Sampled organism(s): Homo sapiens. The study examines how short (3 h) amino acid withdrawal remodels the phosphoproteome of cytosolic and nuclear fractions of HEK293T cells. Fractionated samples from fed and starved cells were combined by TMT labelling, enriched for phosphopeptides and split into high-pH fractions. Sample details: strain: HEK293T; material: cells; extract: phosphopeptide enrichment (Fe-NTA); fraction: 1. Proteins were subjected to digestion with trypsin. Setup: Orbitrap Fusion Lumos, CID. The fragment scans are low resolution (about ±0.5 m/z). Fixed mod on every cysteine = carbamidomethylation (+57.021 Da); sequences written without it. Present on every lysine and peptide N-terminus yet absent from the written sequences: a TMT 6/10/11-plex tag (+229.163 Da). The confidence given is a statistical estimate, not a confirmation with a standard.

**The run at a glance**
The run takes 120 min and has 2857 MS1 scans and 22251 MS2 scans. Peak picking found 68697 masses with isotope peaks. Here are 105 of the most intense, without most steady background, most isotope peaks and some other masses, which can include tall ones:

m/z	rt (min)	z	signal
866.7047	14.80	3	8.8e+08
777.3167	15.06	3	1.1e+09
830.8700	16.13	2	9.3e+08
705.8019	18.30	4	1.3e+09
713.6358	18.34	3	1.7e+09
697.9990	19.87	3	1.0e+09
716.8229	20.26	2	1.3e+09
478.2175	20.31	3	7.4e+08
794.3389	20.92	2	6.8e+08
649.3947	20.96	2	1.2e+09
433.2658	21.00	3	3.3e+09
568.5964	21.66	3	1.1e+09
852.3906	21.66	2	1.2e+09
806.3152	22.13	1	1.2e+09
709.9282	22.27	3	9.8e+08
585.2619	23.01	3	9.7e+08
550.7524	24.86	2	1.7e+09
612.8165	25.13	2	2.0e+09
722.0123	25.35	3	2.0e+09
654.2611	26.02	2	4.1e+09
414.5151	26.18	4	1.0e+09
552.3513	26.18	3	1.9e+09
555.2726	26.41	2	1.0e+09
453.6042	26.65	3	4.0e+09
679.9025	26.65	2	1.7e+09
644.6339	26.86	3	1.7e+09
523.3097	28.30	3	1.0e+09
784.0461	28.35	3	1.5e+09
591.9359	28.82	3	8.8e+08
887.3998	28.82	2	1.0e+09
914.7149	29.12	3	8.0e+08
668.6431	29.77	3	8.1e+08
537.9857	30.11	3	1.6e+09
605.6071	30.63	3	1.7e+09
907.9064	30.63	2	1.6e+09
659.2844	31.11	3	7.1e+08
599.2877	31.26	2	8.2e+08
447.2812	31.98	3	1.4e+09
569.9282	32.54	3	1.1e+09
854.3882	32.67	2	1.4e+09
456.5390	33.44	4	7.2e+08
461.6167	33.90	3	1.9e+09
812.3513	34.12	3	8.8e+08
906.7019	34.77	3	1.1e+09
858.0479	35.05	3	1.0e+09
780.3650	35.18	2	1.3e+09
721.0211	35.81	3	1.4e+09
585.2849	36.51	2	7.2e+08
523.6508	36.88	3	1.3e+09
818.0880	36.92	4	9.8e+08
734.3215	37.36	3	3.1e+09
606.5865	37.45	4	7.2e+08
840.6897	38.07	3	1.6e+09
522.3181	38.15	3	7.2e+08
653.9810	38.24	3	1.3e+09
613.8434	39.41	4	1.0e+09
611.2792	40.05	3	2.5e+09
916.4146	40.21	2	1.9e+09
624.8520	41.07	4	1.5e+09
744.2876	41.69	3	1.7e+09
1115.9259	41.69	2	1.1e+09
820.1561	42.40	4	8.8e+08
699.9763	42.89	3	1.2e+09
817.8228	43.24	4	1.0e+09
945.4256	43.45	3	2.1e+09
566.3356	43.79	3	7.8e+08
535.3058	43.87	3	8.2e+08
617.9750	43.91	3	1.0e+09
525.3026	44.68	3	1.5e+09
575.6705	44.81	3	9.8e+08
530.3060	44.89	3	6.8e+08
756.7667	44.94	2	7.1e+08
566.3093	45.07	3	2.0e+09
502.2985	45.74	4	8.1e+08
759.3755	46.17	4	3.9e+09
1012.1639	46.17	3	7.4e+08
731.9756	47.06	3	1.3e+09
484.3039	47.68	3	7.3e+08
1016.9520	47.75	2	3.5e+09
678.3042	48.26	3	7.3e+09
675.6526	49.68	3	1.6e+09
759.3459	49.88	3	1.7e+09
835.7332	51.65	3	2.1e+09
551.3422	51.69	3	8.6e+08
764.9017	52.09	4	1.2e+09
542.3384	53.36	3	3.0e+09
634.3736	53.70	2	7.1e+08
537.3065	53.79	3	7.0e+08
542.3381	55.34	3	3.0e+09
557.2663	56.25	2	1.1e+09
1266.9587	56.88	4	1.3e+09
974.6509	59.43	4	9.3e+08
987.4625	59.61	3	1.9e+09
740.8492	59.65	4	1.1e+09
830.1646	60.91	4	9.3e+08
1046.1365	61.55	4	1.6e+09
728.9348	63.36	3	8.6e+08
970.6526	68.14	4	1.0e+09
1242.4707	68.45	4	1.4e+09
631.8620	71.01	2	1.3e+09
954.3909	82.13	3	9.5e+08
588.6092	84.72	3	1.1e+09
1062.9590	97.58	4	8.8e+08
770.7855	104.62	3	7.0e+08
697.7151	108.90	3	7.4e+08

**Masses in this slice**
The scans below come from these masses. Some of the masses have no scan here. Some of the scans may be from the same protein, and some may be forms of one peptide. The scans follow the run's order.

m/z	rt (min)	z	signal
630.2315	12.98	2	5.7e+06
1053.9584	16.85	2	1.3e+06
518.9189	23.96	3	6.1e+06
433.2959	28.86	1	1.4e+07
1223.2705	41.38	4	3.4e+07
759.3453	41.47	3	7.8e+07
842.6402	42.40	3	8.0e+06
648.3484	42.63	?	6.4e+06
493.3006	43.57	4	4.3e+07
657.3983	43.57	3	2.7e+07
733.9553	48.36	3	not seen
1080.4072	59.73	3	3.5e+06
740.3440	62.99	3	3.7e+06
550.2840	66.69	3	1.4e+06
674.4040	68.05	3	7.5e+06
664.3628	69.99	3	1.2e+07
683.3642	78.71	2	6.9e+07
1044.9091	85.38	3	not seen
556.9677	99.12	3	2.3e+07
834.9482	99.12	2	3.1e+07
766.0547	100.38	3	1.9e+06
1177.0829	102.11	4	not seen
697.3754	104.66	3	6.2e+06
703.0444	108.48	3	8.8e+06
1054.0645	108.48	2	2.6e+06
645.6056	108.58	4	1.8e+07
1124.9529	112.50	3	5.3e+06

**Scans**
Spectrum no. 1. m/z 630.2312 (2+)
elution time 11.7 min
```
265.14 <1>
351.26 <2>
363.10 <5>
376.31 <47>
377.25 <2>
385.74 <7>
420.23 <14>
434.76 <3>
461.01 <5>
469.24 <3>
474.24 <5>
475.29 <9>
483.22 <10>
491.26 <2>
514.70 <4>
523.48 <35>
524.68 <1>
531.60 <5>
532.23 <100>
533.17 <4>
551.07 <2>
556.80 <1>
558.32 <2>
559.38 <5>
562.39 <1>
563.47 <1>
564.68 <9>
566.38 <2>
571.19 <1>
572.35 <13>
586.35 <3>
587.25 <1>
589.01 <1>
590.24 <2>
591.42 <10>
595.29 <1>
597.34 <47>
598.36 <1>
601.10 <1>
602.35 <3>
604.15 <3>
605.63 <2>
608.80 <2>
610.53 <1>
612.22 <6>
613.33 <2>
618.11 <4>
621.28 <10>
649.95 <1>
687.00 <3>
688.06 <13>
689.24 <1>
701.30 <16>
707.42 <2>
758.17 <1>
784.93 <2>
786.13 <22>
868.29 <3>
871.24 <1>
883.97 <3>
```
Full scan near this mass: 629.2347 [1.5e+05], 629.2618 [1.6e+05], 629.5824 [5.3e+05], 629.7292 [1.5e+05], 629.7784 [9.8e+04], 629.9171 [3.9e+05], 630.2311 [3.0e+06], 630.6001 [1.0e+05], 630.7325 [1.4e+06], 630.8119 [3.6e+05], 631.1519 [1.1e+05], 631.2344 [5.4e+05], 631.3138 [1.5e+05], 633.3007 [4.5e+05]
Leading candidate: no confident match

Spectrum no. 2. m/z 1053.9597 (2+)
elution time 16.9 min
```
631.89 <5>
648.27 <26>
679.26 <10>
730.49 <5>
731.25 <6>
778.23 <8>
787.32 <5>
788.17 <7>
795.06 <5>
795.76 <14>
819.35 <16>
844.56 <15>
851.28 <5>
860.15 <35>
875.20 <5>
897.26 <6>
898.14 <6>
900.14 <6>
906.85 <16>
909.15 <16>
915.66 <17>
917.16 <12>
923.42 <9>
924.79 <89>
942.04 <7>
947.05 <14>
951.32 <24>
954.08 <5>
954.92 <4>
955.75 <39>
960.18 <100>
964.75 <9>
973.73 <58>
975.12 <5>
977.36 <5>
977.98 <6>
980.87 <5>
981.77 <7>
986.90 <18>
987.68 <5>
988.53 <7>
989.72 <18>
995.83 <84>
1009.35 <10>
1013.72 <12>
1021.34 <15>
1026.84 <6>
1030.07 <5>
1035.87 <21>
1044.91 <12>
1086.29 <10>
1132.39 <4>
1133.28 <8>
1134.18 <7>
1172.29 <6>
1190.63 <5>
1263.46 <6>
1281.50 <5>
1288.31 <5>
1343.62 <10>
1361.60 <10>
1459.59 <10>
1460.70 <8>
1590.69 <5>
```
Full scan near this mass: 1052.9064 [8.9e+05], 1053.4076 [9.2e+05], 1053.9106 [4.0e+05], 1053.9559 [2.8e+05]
Leading candidate: SESDGNPST(ph)EDESSK
Confidence in the match: 50%
Lower-ranked matches: SESDGNPS(ph)TEDESSK - 40%
Protein: Homeobox protein SIX4 (SIX4, Q9UIU6)
Labelled peaks for the leading candidate:
* 648.27 = b4
* 679.26 = y4
* 819.35 = b6
* 923.42 = y6
* 1044.91 = prec-H2O++
* 1086.29 = b9-H3PO4 or y7-H2O
* 1190.63 = y9-H3PO4
* 1361.60 = y11-H3PO4
* 1459.59 = y11 or b12-H3PO4

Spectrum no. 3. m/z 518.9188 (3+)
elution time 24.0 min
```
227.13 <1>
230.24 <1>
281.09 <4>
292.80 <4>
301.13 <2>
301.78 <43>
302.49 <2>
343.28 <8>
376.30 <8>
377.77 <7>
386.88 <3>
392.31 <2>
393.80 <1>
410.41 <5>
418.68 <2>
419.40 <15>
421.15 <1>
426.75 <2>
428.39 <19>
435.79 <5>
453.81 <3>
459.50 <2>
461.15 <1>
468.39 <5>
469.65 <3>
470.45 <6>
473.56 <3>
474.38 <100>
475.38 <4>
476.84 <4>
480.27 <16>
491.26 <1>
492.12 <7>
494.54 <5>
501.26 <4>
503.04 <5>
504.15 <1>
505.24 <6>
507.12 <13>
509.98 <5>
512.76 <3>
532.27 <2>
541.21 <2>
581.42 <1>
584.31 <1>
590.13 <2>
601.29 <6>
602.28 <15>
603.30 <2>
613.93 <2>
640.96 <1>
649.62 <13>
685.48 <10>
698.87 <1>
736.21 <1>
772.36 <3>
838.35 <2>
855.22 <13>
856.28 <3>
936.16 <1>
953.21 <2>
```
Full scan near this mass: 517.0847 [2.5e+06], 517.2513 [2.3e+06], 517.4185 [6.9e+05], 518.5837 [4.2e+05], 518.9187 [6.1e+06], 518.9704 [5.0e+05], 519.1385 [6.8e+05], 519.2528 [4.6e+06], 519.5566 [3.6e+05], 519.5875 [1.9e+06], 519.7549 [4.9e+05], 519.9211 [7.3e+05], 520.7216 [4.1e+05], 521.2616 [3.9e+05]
Leading candidate: DEPNST(ph)PEK
Confidence in the match: 55%
Lower-ranked matches: DEPNS(ph)TPEK - 45%
Protein: Ribosomal L1 domain-containing protein 1 (RSL1D1, O76021)
Labelled peaks for the leading candidate:
* 301.78 = y3++
* 343.28 = b4++ or y4-H3PO4++
* 376.30 = y1
* 392.31 = y4++
* 428.39 = b6-H3PO4++
* 435.79 = y5++
* 474.38 = b2
* 475.38 = b2 isotope
* 476.84 = b7-H3PO4++
* 505.24 = y2
* 602.28 = y3
* 603.30 = y3 isotope
* 685.48 = b4 or y4-H3PO4

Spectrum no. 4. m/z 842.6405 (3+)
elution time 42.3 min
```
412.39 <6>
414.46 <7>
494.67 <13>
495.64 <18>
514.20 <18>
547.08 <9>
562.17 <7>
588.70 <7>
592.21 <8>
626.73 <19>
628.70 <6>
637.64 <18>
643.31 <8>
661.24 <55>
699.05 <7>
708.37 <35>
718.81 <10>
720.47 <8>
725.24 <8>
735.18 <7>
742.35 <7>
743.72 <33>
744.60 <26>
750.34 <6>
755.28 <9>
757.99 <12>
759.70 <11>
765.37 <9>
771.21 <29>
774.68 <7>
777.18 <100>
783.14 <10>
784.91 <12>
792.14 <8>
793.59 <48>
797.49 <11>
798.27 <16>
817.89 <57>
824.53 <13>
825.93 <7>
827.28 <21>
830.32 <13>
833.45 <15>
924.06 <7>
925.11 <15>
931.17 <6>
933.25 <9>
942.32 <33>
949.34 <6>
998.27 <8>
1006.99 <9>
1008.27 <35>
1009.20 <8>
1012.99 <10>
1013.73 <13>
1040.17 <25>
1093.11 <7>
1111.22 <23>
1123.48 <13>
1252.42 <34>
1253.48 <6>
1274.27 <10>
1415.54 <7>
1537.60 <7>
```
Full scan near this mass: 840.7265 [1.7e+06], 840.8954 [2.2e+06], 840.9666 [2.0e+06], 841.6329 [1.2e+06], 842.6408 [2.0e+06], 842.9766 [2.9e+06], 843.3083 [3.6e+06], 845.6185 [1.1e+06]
Leading candidate: EGMNPSYDEYADS(ph)DEDQHD
Confidence in the match: 99%
Lower-ranked matches: none close
Protein: FACT complex subunit SSRP1 (SSRP1, Q08945)
Labelled peaks:
* 514.20 = y4
* 547.08 = b3 or y9-H2O++
* 562.17 = b8++
* 588.70 = y10-H3PO4++
* 626.73 = b9++
* 628.70 = y10-H2O++
* 637.64 = y10++
* 643.31 = b4-H2O or y5
* 661.24 = b4
* 708.37 = b10++
* 743.72 = b11++
* 759.70 = y12++
* 792.14 = y13-H3PO4++ or b12-H2O++
* 827.28 = b6-H2O or y7-H3PO4
* 925.11 = y7
* 933.25 = y15++ or b14-H2O++
* 942.32 = b14++
* 1006.99 = b15++ or y17-H3PO4++
* 1008.27 = b7
* 1009.20 = b7 isotope
* 1040.17 = y8
* 1111.22 = y9
* 1123.48 = b8
* 1252.42 = b9
* 1253.48 = b9 isotope
* 1274.27 = y10
* 1415.54 = b10

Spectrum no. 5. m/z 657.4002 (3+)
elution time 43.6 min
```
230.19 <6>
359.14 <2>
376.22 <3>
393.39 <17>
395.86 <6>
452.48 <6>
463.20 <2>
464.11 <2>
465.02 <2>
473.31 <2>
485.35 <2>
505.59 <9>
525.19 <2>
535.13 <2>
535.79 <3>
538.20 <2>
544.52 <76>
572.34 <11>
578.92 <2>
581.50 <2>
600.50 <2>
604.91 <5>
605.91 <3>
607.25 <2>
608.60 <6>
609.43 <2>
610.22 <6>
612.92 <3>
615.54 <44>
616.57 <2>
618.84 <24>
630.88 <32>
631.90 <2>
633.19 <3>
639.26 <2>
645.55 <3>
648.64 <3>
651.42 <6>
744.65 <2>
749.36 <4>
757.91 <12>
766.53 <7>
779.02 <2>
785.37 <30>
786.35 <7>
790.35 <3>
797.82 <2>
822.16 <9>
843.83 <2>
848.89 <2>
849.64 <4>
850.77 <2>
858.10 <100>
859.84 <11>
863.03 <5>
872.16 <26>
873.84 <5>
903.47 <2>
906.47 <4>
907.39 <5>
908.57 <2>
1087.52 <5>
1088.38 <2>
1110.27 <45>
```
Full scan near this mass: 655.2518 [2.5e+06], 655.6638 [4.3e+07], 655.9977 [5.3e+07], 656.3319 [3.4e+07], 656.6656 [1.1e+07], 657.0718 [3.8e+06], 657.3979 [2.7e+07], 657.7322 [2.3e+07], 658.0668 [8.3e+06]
Leading candidate: EKS(ph)PSLGKK
Confidence in the match: 95%
Lower-ranked matches: none close
Protein: Ribosomal L1 domain-containing protein 1 (RSL1D1, O76021)
Labelled peaks:
* 376.22 = y1
* 393.39 = b3-H3PO4++
* 452.48 = y4++
* 485.35 = b5-H3PO4++
* 505.59 = y8-H3PO4+++
* 544.52 = y6++
* 578.92 = y7-H3PO4++
* 618.84 = y7-H2O++
* 757.91 = y8-H3PO4++
* 785.37 = b3-H3PO4
* 786.35 = b3-H3PO4 isotope

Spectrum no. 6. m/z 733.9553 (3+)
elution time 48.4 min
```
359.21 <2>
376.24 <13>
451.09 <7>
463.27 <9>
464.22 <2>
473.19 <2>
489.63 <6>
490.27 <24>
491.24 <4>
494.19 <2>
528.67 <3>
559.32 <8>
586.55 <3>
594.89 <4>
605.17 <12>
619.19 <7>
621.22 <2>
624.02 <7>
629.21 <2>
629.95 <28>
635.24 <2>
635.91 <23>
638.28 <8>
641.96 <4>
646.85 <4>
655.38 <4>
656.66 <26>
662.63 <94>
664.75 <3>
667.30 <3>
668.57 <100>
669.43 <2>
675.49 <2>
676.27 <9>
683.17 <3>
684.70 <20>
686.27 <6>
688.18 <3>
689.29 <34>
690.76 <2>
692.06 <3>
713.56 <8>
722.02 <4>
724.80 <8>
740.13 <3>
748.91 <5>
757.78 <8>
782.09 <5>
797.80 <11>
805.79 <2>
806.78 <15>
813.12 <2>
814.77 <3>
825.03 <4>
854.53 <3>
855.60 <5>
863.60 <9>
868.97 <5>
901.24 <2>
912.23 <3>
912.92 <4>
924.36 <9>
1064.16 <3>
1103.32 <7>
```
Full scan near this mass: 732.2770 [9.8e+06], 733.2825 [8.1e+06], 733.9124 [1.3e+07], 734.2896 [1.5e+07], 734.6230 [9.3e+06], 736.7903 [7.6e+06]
Leading candidate: EFVSS(ph)DES(ph)SS(ph)GENK
Confidence in the match: 40%
Lower-ranked matches: EFVSS(ph)DES(ph)S(ph)SGENK - 20%; EFVSS(ph)DESS(ph)S(ph)GENK - 15%; EFVS(ph)SDES(ph)SS(ph)GENK - 10%
Protein: FACT complex subunit SSRP1 (SSRP1, Q08945), if the peptide is right
Labelled peaks for the leading candidate:
* 376.24 = y1
* 490.27 = y2
* 491.24 = y2 isotope
* 605.17 = b3
* 619.19 = y3
* 629.95 = b9-H3PO4++
* 635.91 = b8++
* 662.63 = y9-H2O++ or y9-NH3++
* 676.27 = y4
* 806.78 = b12-H3PO4++
* 863.60 = b13-H3PO4++
* 1103.32 = b7

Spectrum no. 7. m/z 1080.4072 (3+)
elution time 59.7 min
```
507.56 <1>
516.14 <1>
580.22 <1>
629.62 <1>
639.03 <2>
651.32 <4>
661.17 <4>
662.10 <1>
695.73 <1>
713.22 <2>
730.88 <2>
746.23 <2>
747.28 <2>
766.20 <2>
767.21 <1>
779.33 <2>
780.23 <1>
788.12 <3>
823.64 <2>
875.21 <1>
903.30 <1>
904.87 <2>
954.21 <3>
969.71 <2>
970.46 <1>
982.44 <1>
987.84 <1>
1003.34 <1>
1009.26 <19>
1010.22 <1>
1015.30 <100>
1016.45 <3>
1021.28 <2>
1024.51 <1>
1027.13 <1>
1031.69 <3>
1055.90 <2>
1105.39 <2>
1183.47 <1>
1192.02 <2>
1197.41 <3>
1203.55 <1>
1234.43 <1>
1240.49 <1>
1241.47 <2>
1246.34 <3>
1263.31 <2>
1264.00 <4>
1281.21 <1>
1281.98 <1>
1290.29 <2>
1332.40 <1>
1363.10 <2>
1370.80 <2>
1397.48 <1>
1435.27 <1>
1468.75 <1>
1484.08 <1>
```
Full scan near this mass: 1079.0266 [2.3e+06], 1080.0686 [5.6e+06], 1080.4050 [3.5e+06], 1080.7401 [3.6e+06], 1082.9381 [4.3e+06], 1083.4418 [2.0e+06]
Leading candidate: EGMNPS(ph)YDEYADS(ph)DEDQHDAYLER via the M+1 peak
Confidence in the match: 95%
Lower-ranked matches: none close
Protein: FACT complex subunit SSRP1 (SSRP1, Q08945)
Labelled peaks:
* 651.32 = y5
* 661.17 = b4
* 662.10 = b4 isotope
* 779.33 = y12++
* 788.12 = y13-H3PO4++
* 954.21 = y15++
* 1009.26 = y16-H2O++

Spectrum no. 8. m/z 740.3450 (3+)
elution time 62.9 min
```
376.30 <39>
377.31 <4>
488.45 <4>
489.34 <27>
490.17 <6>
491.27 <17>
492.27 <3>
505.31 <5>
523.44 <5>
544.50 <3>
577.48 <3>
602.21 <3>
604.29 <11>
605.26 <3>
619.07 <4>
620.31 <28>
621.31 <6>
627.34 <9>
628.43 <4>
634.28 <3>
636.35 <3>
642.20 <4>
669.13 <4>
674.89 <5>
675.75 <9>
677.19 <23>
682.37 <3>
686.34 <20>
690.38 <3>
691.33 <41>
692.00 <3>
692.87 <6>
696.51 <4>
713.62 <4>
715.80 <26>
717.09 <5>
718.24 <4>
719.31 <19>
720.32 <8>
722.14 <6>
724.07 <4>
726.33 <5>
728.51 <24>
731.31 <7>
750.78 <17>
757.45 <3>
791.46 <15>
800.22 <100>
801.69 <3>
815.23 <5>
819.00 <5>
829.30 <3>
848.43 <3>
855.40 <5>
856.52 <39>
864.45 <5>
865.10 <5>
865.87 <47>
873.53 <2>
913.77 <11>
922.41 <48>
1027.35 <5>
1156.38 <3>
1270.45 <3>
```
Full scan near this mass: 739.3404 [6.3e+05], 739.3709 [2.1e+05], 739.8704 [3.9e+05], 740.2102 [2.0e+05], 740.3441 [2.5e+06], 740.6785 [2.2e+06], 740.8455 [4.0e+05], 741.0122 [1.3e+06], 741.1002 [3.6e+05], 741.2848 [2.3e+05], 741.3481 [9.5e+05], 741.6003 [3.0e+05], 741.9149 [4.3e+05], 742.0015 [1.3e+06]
Leading candidate: ENET(ph)DEENTEVMIK
Confidence in the match: 98%
Lower-ranked matches: none close
Protein: Regulator of nonsense transcripts 2 (UPF2, Q9HAU5)
Labelled peaks:
* 376.30 = y1
* 377.31 = y1 isotope
* 489.34 = y2
* 490.17 = y2 isotope
* 602.21 = b3
* 620.31 = y3
* 621.31 = y3 isotope
* 677.19 = b9-H2O++
* 686.34 = b9++
* 719.31 = y4 or y10++
* 750.78 = b10++
* 791.46 = b11-H2O++
* 800.22 = b11++ or b5-H3PO4
* 848.43 = y5
* 865.87 = b12++
* 873.53 = b13-H3PO4++
* 913.77 = b13-H2O++ or b13-NH3++
* 922.41 = b13++
* 1027.35 = b6
* 1156.38 = b7
* 1270.45 = b8

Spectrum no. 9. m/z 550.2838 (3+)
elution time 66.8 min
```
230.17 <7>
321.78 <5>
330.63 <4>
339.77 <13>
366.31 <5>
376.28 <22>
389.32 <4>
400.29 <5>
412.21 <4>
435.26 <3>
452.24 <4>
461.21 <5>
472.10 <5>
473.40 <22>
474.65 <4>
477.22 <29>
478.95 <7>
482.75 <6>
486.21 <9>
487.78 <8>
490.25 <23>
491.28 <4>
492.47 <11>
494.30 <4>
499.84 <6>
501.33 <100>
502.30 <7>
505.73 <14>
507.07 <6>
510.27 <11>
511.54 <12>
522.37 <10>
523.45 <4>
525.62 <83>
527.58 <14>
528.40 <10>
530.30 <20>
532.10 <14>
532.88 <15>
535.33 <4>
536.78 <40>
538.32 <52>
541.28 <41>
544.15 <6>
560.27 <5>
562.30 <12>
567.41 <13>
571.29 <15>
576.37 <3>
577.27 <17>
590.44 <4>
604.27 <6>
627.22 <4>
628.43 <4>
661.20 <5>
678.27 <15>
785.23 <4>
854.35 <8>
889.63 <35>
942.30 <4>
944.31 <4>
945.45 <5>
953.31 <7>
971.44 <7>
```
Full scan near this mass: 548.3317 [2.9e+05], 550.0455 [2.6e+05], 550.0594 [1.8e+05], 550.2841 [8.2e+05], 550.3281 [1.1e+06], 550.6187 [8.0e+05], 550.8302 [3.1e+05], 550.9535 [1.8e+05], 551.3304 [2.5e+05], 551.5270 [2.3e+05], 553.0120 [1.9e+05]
Leading candidate: IGS(ph)MSSVTSNK
Confidence in the match: 70%
Lower-ranked matches: IGSMS(ph)SVTSNK - 25%
Protein: Protein ITPRID2 (ITPRID2, P28290)
Labelled peaks for the leading candidate:
* 339.77 = y4++
* 376.28 = y1
* 389.32 = y5++
* 400.29 = b2
* 477.22 = b7-H2O++
* 486.21 = b7++
* 487.78 = b8-H3PO4++
* 490.25 = y2
* 491.28 = y2 isotope
* 532.88 = y8-H2O++
* 536.78 = b8++
* 560.27 = y3-NH3
* 567.41 = b3
* 571.29 = b9-H2O++
* 576.37 = y9-H3PO4++
* 577.27 = y3
* 678.27 = y4
* 785.23 = b5
* 854.35 = b6-H2O
* 971.44 = b7

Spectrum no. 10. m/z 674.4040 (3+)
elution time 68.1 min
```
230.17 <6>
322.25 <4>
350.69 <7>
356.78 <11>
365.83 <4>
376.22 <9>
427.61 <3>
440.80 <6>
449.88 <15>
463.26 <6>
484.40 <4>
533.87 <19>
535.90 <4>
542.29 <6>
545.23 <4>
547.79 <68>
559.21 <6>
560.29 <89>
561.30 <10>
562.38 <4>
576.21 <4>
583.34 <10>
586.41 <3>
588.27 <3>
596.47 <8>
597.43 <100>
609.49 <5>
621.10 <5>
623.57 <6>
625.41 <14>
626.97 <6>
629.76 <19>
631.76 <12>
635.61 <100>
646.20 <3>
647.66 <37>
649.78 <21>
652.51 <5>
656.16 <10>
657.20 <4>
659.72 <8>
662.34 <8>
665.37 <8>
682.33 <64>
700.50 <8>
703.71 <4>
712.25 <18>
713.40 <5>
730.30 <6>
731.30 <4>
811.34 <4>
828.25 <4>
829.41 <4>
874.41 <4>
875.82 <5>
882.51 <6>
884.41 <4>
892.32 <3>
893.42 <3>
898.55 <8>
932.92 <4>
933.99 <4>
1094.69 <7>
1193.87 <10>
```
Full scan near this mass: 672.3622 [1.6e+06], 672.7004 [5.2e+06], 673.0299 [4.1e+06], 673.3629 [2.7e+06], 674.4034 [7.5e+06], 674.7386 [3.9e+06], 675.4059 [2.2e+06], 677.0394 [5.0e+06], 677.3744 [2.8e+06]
Leading candidate: IKPTPVVST(ph)PSK
Confidence in the match: 90%
Lower-ranked matches: IKPTPVVS(ph)TPSK - 10%
Protein: Nucleoprotein TPR (TPR, P12270)
Labelled peaks for the leading candidate:
* 322.25 = y4-H3PO4++
* 350.69 = b2++
* 365.83 = y5-H3PO4++
* 376.22 = y1
* 449.88 = b4++
* 463.26 = y2
* 542.29 = y3-H2O
* 547.79 = b6++
* 560.29 = y3
* 561.30 = y3 isotope
* 597.43 = b7++
* 682.33 = b9-H3PO4++
* 700.50 = b2
* 730.30 = y5-H3PO4
* 811.34 = y5-NH3
* 898.55 = b4
* 1094.69 = b6
* 1193.87 = b7

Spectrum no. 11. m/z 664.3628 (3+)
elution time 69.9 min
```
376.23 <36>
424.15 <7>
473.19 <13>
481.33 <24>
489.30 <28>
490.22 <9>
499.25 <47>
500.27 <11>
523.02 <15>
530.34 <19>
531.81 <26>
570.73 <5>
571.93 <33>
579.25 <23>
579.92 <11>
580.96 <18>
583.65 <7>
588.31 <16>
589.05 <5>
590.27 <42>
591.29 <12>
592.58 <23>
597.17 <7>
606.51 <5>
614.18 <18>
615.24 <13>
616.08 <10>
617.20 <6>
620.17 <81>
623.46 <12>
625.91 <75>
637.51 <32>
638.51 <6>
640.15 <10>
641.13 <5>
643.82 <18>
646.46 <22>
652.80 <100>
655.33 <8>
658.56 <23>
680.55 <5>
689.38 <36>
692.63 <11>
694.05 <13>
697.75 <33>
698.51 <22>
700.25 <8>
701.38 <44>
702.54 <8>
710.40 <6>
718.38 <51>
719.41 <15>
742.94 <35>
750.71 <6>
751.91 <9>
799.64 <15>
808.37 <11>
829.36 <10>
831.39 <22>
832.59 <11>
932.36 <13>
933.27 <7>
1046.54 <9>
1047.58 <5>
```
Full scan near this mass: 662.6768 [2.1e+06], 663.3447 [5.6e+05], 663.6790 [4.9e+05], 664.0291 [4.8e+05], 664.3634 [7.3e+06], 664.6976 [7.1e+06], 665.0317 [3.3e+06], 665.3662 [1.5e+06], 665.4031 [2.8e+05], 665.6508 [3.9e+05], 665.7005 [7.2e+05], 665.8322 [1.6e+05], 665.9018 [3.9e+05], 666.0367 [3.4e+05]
Leading candidate: SLS(ph)PNHNTLQTLK
Confidence in the match: 55%
Lower-ranked matches: S(ph)LSPNHNTLQTLK - 45%
Protein: E3 ubiquitin-protein ligase MYCBP2 (MYCBP2, O75592)
Labelled peaks for the leading candidate:
* 376.23 = y1
* 424.15 = b6-H3PO4++
* 473.19 = b6++
* 481.33 = b7-H3PO4++
* 489.30 = y2
* 490.22 = y2 isotope
* 499.25 = b3-H3PO4
* 500.27 = b3-H3PO4 isotope
* 530.34 = b7++
* 531.81 = b8-H3PO4++
* 571.93 = b8-H2O++
* 579.25 = b3-H2O
* 580.96 = b8++
* 588.31 = b9-H3PO4++
* 590.27 = y3
* 591.29 = y3 isotope
* 592.58 = y8++
* 597.17 = b3
* 637.51 = b9++
* 652.80 = b10-H3PO4++
* 658.56 = prec-H2O+++
* 697.75 = y10++
* 701.38 = b10++
* 710.40 = b5-H3PO4
* 718.38 = y4
* 719.41 = y4 isotope
* 742.94 = b11-H2O++
* 751.91 = b11++
* 808.37 = b5 or b12++
* 831.39 = y5
* 832.59 = y5 isotope
* 1046.54 = y7
* 1047.58 = y7 isotope

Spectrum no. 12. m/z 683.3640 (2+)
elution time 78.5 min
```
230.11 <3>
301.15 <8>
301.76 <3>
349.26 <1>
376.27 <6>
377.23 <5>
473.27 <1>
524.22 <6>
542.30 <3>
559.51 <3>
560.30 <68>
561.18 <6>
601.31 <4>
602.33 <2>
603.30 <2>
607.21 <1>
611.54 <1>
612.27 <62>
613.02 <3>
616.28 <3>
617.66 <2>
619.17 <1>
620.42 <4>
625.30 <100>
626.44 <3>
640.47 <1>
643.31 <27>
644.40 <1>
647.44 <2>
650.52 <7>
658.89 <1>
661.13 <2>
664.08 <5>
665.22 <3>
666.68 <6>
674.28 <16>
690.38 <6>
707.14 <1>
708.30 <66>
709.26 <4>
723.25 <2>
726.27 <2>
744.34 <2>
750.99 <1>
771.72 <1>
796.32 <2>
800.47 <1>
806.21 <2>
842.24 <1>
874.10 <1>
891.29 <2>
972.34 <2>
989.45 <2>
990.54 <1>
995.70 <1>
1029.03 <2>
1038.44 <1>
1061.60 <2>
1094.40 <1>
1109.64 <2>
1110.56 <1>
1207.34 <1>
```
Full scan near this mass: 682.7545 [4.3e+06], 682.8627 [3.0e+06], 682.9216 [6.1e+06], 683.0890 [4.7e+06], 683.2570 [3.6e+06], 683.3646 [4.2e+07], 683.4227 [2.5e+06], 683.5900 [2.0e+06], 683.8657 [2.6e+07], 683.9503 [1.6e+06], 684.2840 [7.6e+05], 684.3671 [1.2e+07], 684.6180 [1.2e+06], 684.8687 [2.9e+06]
Leading candidate: FFTT(ph)PSK
Confidence in the match: 80%
Lower-ranked matches: FFTTPS(ph)K - 15%
Protein: Ribosomal L1 domain-containing protein 1 (RSL1D1, O76021)
Labelled peaks for the leading candidate:
* 376.27 = y1
* 377.23 = b1
* 524.22 = b2
* 542.30 = y3-H2O
* 560.30 = y3
* 561.18 = y3 isotope
* 625.30 = b3
* 626.44 = b3 isotope
* 643.31 = y4-H3PO4
* 644.40 = y4-H3PO4 isotope
* 674.28 = prec-H2O++
* 708.30 = b4-H3PO4
* 709.26 = b4-H3PO4 isotope
* 723.25 = y4-H2O
* 744.34 = y5-H3PO4
* 806.21 = b4

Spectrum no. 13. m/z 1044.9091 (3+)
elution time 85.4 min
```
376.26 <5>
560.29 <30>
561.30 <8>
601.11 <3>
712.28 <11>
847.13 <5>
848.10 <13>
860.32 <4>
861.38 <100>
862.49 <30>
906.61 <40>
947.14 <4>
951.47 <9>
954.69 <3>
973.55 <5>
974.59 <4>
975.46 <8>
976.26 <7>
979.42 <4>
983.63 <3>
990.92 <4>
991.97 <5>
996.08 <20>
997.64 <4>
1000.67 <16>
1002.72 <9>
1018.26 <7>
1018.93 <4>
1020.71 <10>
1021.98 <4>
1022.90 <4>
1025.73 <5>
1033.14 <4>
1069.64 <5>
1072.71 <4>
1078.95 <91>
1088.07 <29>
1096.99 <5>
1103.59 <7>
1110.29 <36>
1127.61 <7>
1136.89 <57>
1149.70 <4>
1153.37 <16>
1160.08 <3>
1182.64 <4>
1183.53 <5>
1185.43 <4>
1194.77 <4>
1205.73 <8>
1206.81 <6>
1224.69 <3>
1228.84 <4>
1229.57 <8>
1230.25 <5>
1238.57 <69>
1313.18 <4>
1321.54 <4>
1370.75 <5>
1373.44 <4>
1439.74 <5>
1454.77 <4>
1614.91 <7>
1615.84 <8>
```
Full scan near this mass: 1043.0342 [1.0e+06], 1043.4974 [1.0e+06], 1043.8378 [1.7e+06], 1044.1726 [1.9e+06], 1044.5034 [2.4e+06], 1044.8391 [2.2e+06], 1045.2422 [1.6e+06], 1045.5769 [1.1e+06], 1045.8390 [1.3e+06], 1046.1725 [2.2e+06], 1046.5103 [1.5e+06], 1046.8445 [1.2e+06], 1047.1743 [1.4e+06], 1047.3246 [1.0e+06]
Relative to scan 10, the neutral mass is about 1111.52 Da heavier. The peaks in common include that scan's y1 and y3. Shifted by that mass, divided by the ion's charge: that scan's b2++ to 906.61 (b14++ here), b6++ to 1103.59 (b18++ here), b7++ to 1153.37 (b19++ here).
Leading candidate: GIASTSDPPTANIKPTPVVST(ph)PSK
Confidence in the match: 75%
Lower-ranked matches: GIASTSDPPTANIKPTPVVS(ph)TPSK - 25%
Protein: Nucleoprotein TPR (TPR, P12270)
Labelled peaks for the leading candidate:
* 376.26 = y1
* 560.29 = y3
* 561.30 = y3 isotope
* 861.38 = b7
* 862.49 = b7 isotope
* 906.61 = b14++
* 1025.73 = y8-H3PO4
* 1088.07 = y16++
* 1103.59 = b18++
* 1136.89 = y17++
* 1153.37 = b19++
* 1224.69 = y9
* 1238.57 = b21-H3PO4++
* 1454.77 = b13

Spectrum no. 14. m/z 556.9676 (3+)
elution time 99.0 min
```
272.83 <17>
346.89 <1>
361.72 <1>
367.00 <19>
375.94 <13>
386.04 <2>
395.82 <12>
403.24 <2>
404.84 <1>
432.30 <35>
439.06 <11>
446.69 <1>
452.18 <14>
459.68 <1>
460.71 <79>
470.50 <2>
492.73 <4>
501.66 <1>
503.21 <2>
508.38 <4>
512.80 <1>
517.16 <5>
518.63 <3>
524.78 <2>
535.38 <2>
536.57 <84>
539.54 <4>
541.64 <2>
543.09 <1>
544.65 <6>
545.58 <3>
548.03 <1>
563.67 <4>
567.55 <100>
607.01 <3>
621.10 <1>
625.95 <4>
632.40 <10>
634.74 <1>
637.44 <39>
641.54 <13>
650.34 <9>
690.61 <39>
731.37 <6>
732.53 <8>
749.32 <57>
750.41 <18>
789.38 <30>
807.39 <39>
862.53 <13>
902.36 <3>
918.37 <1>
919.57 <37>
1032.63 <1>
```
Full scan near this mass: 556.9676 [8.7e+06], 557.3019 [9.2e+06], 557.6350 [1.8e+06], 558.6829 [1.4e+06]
Leading candidate: YVASVLGLTPS(ph)PR
Confidence in the match: 95%
Lower-ranked matches: none close
Protein: RANBP2-like and GRIP domain-containing protein 5/6 (RGPD5, Q99666) (or a close relative)
Labelled peaks:
* 375.94 = y6++
* 439.06 = y3
* 460.71 = y8++
* 567.55 = b9++
* 607.01 = b10-H2O++
* 632.40 = b4-H2O
* 637.44 = y5
* 650.34 = b4
* 690.61 = b11-H2O++
* 731.37 = b5-H2O
* 749.32 = b5
* 789.38 = y7-H2O
* 807.39 = y7
* 862.53 = b6
* 919.57 = b7
* 1032.63 = b8

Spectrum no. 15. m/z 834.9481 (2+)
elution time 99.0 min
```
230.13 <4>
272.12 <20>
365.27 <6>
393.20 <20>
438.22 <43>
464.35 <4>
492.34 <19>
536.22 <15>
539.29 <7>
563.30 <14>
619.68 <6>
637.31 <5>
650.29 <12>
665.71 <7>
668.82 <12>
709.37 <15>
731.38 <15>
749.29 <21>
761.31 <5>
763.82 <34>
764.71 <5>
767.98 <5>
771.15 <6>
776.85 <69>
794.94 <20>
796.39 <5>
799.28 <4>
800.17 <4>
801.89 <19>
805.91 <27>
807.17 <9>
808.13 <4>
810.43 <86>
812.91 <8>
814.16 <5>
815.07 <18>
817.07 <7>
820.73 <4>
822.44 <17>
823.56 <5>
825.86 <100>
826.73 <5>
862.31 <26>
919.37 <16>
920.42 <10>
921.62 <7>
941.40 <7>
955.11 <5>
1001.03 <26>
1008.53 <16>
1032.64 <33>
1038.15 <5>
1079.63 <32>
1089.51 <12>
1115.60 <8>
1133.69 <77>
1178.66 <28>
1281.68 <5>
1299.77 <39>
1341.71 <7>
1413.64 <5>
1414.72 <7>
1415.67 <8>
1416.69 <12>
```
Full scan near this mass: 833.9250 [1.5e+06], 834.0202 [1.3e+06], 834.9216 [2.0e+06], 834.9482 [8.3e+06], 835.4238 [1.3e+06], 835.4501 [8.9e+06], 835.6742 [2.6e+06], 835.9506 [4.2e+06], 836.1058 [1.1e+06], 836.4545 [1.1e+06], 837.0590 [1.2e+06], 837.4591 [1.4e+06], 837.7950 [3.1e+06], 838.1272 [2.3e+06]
Same neutral mass as scan 14, at another charge and at about the same time. Recurring here: that scan's b4, b5, b6, b7, b8, y5 and y7.
Leading candidate: YVASVLGLTPS(ph)PR
Confidence in the match: 99%
Lower-ranked matches: none close
Protein: RANBP2-like and GRIP domain-containing protein 5/6 (RGPD5, Q99666) (or a close relative)
Labelled peaks:
* 272.12 = y2
* 365.27 = a1
* 393.20 = b1
* 438.22 = y4-H3PO4
* 464.35 = a2
* 492.34 = b2
* 536.22 = y4
* 539.29 = y5-H3PO4
* 563.30 = b3
* 637.31 = y5
* 650.29 = b4
* 709.37 = y7-H3PO4
* 731.38 = b5-H2O
* 749.29 = b5
* 807.17 = y7
* 808.13 = y7 isotope
* 822.44 = y8-H3PO4
* 823.56 = y8-H3PO4 isotope
* 825.86 = prec-H2O++
* 862.31 = b6
* 919.37 = b7
* 1008.53 = y10-H3PO4
* 1032.64 = b8
* 1079.63 = y11-H3PO4
* 1089.51 = y10-NH3
* 1115.60 = b9-H2O
* 1133.69 = b9
* 1178.66 = y12-H3PO4
* 1299.77 = b11-H3PO4

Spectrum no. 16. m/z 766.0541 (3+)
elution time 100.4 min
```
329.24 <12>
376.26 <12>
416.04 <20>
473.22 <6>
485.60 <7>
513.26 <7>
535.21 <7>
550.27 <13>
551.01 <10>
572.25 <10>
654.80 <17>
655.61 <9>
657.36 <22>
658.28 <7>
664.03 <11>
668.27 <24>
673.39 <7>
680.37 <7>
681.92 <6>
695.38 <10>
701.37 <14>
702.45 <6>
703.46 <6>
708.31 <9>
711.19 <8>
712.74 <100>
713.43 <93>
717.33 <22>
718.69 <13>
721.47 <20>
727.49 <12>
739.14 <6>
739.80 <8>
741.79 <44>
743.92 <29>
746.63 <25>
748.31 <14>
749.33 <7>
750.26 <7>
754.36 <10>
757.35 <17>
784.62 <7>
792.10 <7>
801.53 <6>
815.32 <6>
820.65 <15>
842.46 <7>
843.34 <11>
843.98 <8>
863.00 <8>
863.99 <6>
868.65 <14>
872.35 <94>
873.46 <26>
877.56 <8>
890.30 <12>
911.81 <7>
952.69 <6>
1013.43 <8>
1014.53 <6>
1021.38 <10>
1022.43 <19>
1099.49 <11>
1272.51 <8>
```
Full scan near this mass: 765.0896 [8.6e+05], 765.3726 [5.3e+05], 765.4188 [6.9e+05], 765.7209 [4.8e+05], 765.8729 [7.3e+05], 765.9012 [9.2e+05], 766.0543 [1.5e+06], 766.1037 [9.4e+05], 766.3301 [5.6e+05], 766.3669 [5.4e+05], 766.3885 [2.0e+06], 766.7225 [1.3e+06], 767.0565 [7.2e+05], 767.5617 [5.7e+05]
Leading candidate: AQPFAQPPGPWPLS(ph)SPGPR
Confidence in the match: 65%
Lower-ranked matches: AQPFAQPPGPWPLSS(ph)PGPR - 20%
Protein: MAPK regulated corepressor interacting protein 2 (MCRIP2, Q9BUT9)
Labelled peaks for the leading candidate:
* 329.24 = y3
* 513.26 = y5
* 664.03 = y13-H3PO4++ or y12++
* 673.39 = b4
* 680.37 = y6
* 712.74 = y13++
* 843.34 = b14-H3PO4++
* 872.35 = b6
* 873.46 = b6 isotope
* 890.30 = y8
* 1013.43 = b17++

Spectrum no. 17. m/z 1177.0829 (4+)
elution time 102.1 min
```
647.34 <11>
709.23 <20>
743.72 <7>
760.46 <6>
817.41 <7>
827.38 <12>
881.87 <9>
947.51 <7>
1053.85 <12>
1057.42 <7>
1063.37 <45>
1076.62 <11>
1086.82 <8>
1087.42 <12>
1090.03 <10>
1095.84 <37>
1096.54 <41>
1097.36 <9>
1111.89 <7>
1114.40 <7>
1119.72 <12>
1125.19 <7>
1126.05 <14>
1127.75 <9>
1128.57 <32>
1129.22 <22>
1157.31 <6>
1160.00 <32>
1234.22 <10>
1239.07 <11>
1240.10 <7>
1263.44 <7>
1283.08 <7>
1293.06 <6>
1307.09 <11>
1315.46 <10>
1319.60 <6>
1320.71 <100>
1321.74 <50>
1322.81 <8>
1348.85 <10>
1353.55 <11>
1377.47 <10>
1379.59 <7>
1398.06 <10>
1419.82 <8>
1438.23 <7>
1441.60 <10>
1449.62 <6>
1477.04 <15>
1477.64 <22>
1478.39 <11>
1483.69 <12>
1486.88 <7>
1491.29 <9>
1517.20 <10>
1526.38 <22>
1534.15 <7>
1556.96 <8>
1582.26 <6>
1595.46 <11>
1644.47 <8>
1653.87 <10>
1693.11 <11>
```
Leading candidate: NIMTQQKDS(ph)FEMEEVQSTEGEAPHVPATYQLGLTK via the M+1 peak
Confidence in the match: 75%
Lower-ranked matches: NIMTQQKDS(ph)FEMEEVQ(deam)STEGEAPHVPATYQLGLTK - 10%; NIMT(ph)QQKDSFEMEEVQSTEGEAPHVPATYQLGLTK via the M+1 peak - 10%
Protein: Protein ITPRID2 (ITPRID2, P28290)
Labelled peaks for the leading candidate:
* 647.34 = y4
* 760.46 = y5
* 827.38 = y13++
* 881.87 = b11-H3PO4++
* 947.51 = b12-H3PO4++
* 1063.37 = b24-H3PO4+++
* 1076.62 = b14-H3PO4++
* 1095.84 = b24+++
* 1096.54 = y27+++ or b25-H3PO4+++
* 1128.57 = b26-H3PO4+++
* 1239.07 = b16++
* 1293.06 = y22++
* 1320.71 = y10
* 1321.74 = y10 isotope
* 1348.85 = b19-H3PO4++ or y23-NH3++
* 1353.55 = b31+++
* 1377.47 = b20-H3PO4++ or b33-H3PO4+++
* 1398.06 = b19++
* 1419.82 = y11
* 1441.60 = b21-H3PO4++
* 1486.88 = b9-H3PO4
* 1517.20 = b22-H2O++
* 1526.38 = b22++
* 1556.96 = y12
* 1595.46 = y27-H3PO4++
* 1644.47 = y27++
* 1653.87 = y13

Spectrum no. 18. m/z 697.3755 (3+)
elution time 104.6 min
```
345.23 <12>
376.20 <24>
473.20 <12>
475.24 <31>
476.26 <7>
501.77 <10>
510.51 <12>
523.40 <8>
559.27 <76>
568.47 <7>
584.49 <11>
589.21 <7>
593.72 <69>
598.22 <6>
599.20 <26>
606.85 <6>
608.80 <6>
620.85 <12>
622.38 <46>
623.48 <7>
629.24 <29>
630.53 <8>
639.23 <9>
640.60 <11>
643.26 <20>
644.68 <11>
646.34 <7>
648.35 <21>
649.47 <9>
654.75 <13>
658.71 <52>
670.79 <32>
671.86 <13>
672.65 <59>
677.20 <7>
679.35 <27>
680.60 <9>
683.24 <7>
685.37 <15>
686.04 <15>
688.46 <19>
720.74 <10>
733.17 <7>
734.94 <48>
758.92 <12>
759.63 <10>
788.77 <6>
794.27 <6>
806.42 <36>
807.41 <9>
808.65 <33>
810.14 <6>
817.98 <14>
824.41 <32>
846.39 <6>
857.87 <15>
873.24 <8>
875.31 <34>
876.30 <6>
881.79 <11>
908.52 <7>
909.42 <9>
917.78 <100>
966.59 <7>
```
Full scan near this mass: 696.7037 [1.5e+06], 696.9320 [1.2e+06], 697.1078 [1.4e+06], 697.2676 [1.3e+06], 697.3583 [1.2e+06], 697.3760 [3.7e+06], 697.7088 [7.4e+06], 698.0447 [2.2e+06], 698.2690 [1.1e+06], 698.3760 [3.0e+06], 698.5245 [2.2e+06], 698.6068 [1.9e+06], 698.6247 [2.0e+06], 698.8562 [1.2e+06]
Leading candidate: DMLGSLRDS(ph)ALFVK
Confidence in the match: 98%
Lower-ranked matches: none close
Protein: Cdc42 effector protein 4 (CDC42EP4, Q9H3Q1)
Labelled peaks:
* 345.23 = b1
* 376.20 = y1
* 475.24 = y2
* 501.77 = b7++
* 559.27 = b8++
* 589.21 = b3
* 593.72 = b9-H3PO4++
* 622.38 = y3
* 623.48 = y3 isotope
* 630.53 = y9-H3PO4++
* 643.26 = b9++
* 646.34 = b4
* 679.35 = y9++
* 686.04 = b11-H3PO4++
* 733.17 = b5
* 734.94 = b11++
* 806.42 = y5
* 807.41 = y5 isotope
* 824.41 = y13-H3PO4++
* 846.39 = b6
* 857.87 = b13++

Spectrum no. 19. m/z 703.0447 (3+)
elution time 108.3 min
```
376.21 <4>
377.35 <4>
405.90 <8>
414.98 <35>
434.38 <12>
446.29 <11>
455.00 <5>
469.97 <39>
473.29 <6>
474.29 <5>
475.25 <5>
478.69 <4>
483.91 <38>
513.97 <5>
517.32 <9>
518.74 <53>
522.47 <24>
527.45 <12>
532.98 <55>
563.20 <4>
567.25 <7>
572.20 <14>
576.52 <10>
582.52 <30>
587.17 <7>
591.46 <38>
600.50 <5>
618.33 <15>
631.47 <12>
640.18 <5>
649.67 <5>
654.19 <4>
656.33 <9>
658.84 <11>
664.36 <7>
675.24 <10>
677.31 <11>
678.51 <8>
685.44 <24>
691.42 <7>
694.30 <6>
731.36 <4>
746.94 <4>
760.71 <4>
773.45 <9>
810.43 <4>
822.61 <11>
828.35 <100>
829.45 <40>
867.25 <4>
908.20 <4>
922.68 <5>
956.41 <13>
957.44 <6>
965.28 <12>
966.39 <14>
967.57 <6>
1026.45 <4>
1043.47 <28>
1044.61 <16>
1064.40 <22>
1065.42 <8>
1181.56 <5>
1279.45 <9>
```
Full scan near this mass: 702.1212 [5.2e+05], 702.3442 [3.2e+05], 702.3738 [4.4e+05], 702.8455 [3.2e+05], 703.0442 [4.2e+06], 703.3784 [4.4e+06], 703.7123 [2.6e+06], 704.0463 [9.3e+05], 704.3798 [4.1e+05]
Leading candidate: MLLS(ph)PGGVSQPLTASLAR
Confidence in the match: 99%
Lower-ranked matches: none close
Protein: Coiled-coil domain-containing protein 137 (CCDC137, Q6PK04)
Labelled peaks:
* 414.98 = y8++
* 446.29 = y4 or a2
* 478.69 = y9++
* 517.32 = y5
* 522.47 = y10++
* 527.45 = b9-H3PO4++
* 567.25 = b9-H2O++
* 572.20 = y11++
* 576.52 = b9++
* 587.17 = b3
* 591.46 = b10-H3PO4++ or y12-H2O++
* 618.33 = y6
* 631.47 = b10-H2O++
* 656.33 = b4-H3PO4
* 677.31 = y14++
* 731.36 = y7
* 746.94 = b13-H3PO4++
* 760.71 = y15++
* 828.35 = y8
* 829.45 = y8 isotope
* 908.20 = b6
* 956.41 = y9
* 957.44 = y9 isotope
* 965.28 = b7
* 966.39 = b8-H3PO4
* 967.57 = b8-H3PO4 isotope
* 1026.45 = y10-NH3
* 1043.47 = y10
* 1044.61 = y10 isotope
* 1064.40 = b8
* 1065.42 = b8 isotope
* 1279.45 = b10

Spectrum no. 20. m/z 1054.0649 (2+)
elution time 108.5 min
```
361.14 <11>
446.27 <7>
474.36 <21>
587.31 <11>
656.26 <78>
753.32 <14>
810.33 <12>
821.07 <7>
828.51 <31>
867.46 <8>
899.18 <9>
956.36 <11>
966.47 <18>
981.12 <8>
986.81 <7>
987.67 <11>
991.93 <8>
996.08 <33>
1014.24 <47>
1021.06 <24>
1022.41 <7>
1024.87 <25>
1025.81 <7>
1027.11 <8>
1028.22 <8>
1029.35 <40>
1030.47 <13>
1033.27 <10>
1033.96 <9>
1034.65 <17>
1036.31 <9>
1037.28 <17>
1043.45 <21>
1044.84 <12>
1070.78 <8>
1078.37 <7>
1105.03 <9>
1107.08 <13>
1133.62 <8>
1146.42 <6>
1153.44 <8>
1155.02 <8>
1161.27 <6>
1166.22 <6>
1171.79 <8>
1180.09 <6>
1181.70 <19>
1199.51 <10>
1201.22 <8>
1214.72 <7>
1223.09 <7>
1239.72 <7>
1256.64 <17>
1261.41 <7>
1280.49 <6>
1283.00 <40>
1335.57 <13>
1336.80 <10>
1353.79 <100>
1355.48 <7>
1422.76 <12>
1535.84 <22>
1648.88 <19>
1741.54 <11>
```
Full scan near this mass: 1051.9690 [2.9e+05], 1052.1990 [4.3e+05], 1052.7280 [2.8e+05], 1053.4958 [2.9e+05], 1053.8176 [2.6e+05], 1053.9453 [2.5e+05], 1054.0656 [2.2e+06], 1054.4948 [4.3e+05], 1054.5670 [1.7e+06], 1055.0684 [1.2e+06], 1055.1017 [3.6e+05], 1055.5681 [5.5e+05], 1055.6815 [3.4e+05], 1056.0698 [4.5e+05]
The same neutral mass as scan 19, in a different charge state and at about the same time. Shared peaks include scan 19's b3, y8, y9 and y10.
Leading candidate: MLLS(ph)PGGVSQPLTASLAR
Confidence in the match: 99%
Lower-ranked matches: none close
Protein: Coiled-coil domain-containing protein 137 (CCDC137, Q6PK04)
Labelled peaks:
* 361.14 = b1
* 474.36 = b2
* 587.31 = b3
* 656.26 = b4-H3PO4
* 753.32 = b5-H3PO4
* 810.33 = b6-H3PO4 or y8-H2O
* 828.51 = y8
* 867.46 = b7-H3PO4
* 956.36 = y9
* 966.47 = b8-H3PO4
* 1043.45 = y10
* 1044.84 = prec-H2O++
* 1133.62 = b9-H2O
* 1181.70 = b10-H3PO4 or y12-H2O
* 1199.51 = y12
* 1239.72 = y13-NH3
* 1256.64 = y13
* 1353.79 = y14
* 1422.76 = y15-H3PO4
* 1535.84 = y16-H3PO4
* 1648.88 = y17-H3PO4

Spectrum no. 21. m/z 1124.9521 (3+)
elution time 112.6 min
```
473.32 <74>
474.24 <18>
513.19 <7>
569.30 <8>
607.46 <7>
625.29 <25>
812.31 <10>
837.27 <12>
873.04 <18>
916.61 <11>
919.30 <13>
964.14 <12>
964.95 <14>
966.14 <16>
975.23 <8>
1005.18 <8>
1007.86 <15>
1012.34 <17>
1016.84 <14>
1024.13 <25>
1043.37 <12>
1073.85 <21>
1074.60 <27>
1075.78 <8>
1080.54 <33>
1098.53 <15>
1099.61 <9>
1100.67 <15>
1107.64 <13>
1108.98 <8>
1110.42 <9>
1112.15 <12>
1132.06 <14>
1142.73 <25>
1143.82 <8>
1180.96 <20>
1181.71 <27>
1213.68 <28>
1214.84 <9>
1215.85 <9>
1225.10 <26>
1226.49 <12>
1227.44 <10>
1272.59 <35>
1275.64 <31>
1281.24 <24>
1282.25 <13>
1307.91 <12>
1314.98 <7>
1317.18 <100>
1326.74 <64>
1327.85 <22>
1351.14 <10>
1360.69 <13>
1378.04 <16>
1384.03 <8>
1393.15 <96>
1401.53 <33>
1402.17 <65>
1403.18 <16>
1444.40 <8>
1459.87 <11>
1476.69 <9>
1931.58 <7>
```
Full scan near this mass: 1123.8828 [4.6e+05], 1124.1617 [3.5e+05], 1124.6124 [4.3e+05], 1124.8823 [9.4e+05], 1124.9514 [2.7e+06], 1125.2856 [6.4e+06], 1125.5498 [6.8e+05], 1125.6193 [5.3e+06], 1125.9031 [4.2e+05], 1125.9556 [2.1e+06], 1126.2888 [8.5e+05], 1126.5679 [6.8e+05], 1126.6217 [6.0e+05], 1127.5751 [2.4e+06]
Leading candidate: ILLSQTTGVAIPLHASSLDDVSLAST(ph)PK
Confidence in the match: 70%
Lower-ranked matches: ILLSQTTGVAIPLHASSLDDVSLAS(ph)TPK - 30%
Protein: Nucleoprotein TPR (TPR, P12270)
Labelled peaks for the leading candidate:
* 473.32 = y2
* 474.24 = y2 isotope
* 569.30 = b3
* 812.31 = y5
* 837.27 = b14++
* 873.04 = b15++
* 916.61 = b16++
* 919.30 = y15++
* 975.23 = y17-H3PO4++
* 1012.34 = y7
* 1016.84 = b18++
* 1024.13 = y17++
* 1074.60 = b19++
* 1080.54 = y18++
* 1132.06 = b20++
* 1142.73 = b9
* 1143.82 = b9 isotope
* 1180.96 = b21++
* 1213.68 = b10
* 1214.84 = b10 isotope
* 1225.10 = b22++
* 1226.49 = y9
* 1227.44 = y9 isotope
* 1272.59 = b23-H2O++ or b23-NH3++
* 1281.24 = b23++
* 1307.91 = b24-H2O++
* 1317.18 = b24++
* 1326.74 = b11
* 1327.85 = b11 isotope
* 1360.69 = b25++
* 1401.53 = b26-H3PO4++

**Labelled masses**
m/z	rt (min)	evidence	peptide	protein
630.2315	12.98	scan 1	unassigned	-
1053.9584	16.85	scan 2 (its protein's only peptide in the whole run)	SESDGNPST(ph)EDESSK (site uncertain)	SIX4 (rests on one peptide)
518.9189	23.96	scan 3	DEPNST(ph)PEK (site uncertain)	RSL1D1
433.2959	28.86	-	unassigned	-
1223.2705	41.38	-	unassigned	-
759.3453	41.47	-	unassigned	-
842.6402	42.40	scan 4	EGMNPSYDEYADS(ph)DEDQHD	SSRP1
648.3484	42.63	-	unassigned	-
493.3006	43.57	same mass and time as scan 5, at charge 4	EKS(ph)PSLGKK	RSL1D1
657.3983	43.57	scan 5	EKS(ph)PSLGKK	RSL1D1
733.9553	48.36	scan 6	EFVSS(ph)DES(ph)SS(ph)GENK (only a guess)	SSRP1, if the peptide is right
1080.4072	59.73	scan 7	EGMNPS(ph)YDEYADS(ph)DEDQHDAYLER via the M+1 peak	SSRP1
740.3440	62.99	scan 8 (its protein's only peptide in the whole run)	ENET(ph)DEENTEVMIK	UPF2 (rests on one peptide)
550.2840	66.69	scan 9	IGS(ph)MSSVTSNK (site uncertain)	ITPRID2
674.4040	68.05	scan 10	IKPTPVVST(ph)PSK (site uncertain)	TPR
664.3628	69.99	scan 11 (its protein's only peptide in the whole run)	SLS(ph)PNHNTLQTLK (site uncertain)	MYCBP2 (rests on one peptide)
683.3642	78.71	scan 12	FFTT(ph)PSK (site uncertain)	RSL1D1
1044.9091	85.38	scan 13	GIASTSDPPTANIKPTPVVST(ph)PSK (site uncertain)	TPR
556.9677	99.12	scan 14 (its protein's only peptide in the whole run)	YVASVLGLTPS(ph)PR	RGPD5 (or a close relative) (rests on one peptide)
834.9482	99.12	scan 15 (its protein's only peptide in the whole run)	YVASVLGLTPS(ph)PR	RGPD5 (or a close relative) (rests on one peptide)
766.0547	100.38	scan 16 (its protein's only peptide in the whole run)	AQPFAQPPGPWPLS(ph)SPGPR (site uncertain)	MCRIP2 (rests on one peptide)
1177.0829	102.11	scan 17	NIMTQQKDS(ph)FEMEEVQSTEGEAPHVPATYQLGLTK via the M+1 peak (modification uncertain)	ITPRID2
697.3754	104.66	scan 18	DMLGSLRDS(ph)ALFVK	CDC42EP4
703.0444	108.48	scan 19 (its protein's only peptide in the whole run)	MLLS(ph)PGGVSQPLTASLAR	CCDC137 (rests on one peptide)
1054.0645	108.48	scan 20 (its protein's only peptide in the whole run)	MLLS(ph)PGGVSQPLTASLAR	CCDC137 (rests on one peptide)
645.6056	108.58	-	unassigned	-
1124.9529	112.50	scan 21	ILLSQTTGVAIPLHASSLDDVSLAST(ph)PK (site uncertain)	TPR

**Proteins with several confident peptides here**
- Scans 3, 5 and 12: 3 peptides of Ribosomal L1 domain-containing protein 1 (RSL1D1, O76021). These scans cover residues 101-109, 441-449 and 462-468 of its 490 residues.
- Scans 4 and 7: 2 peptides of FACT complex subunit SSRP1 (SSRP1, Q08945). These scans cover residues 432-455 of its 709 residues. Scan 6 may belong here too.
- Scans 9 and 17: 2 peptides of Protein ITPRID2 (ITPRID2, P28290). These scans cover residues 268-278 and 458-492 of its 1259 residues.
- Scans 10, 13 and 21: 3 peptides of Nucleoprotein TPR (TPR, P12270). These scans cover residues 616-643 and 1657-1680 of its 2363 residues.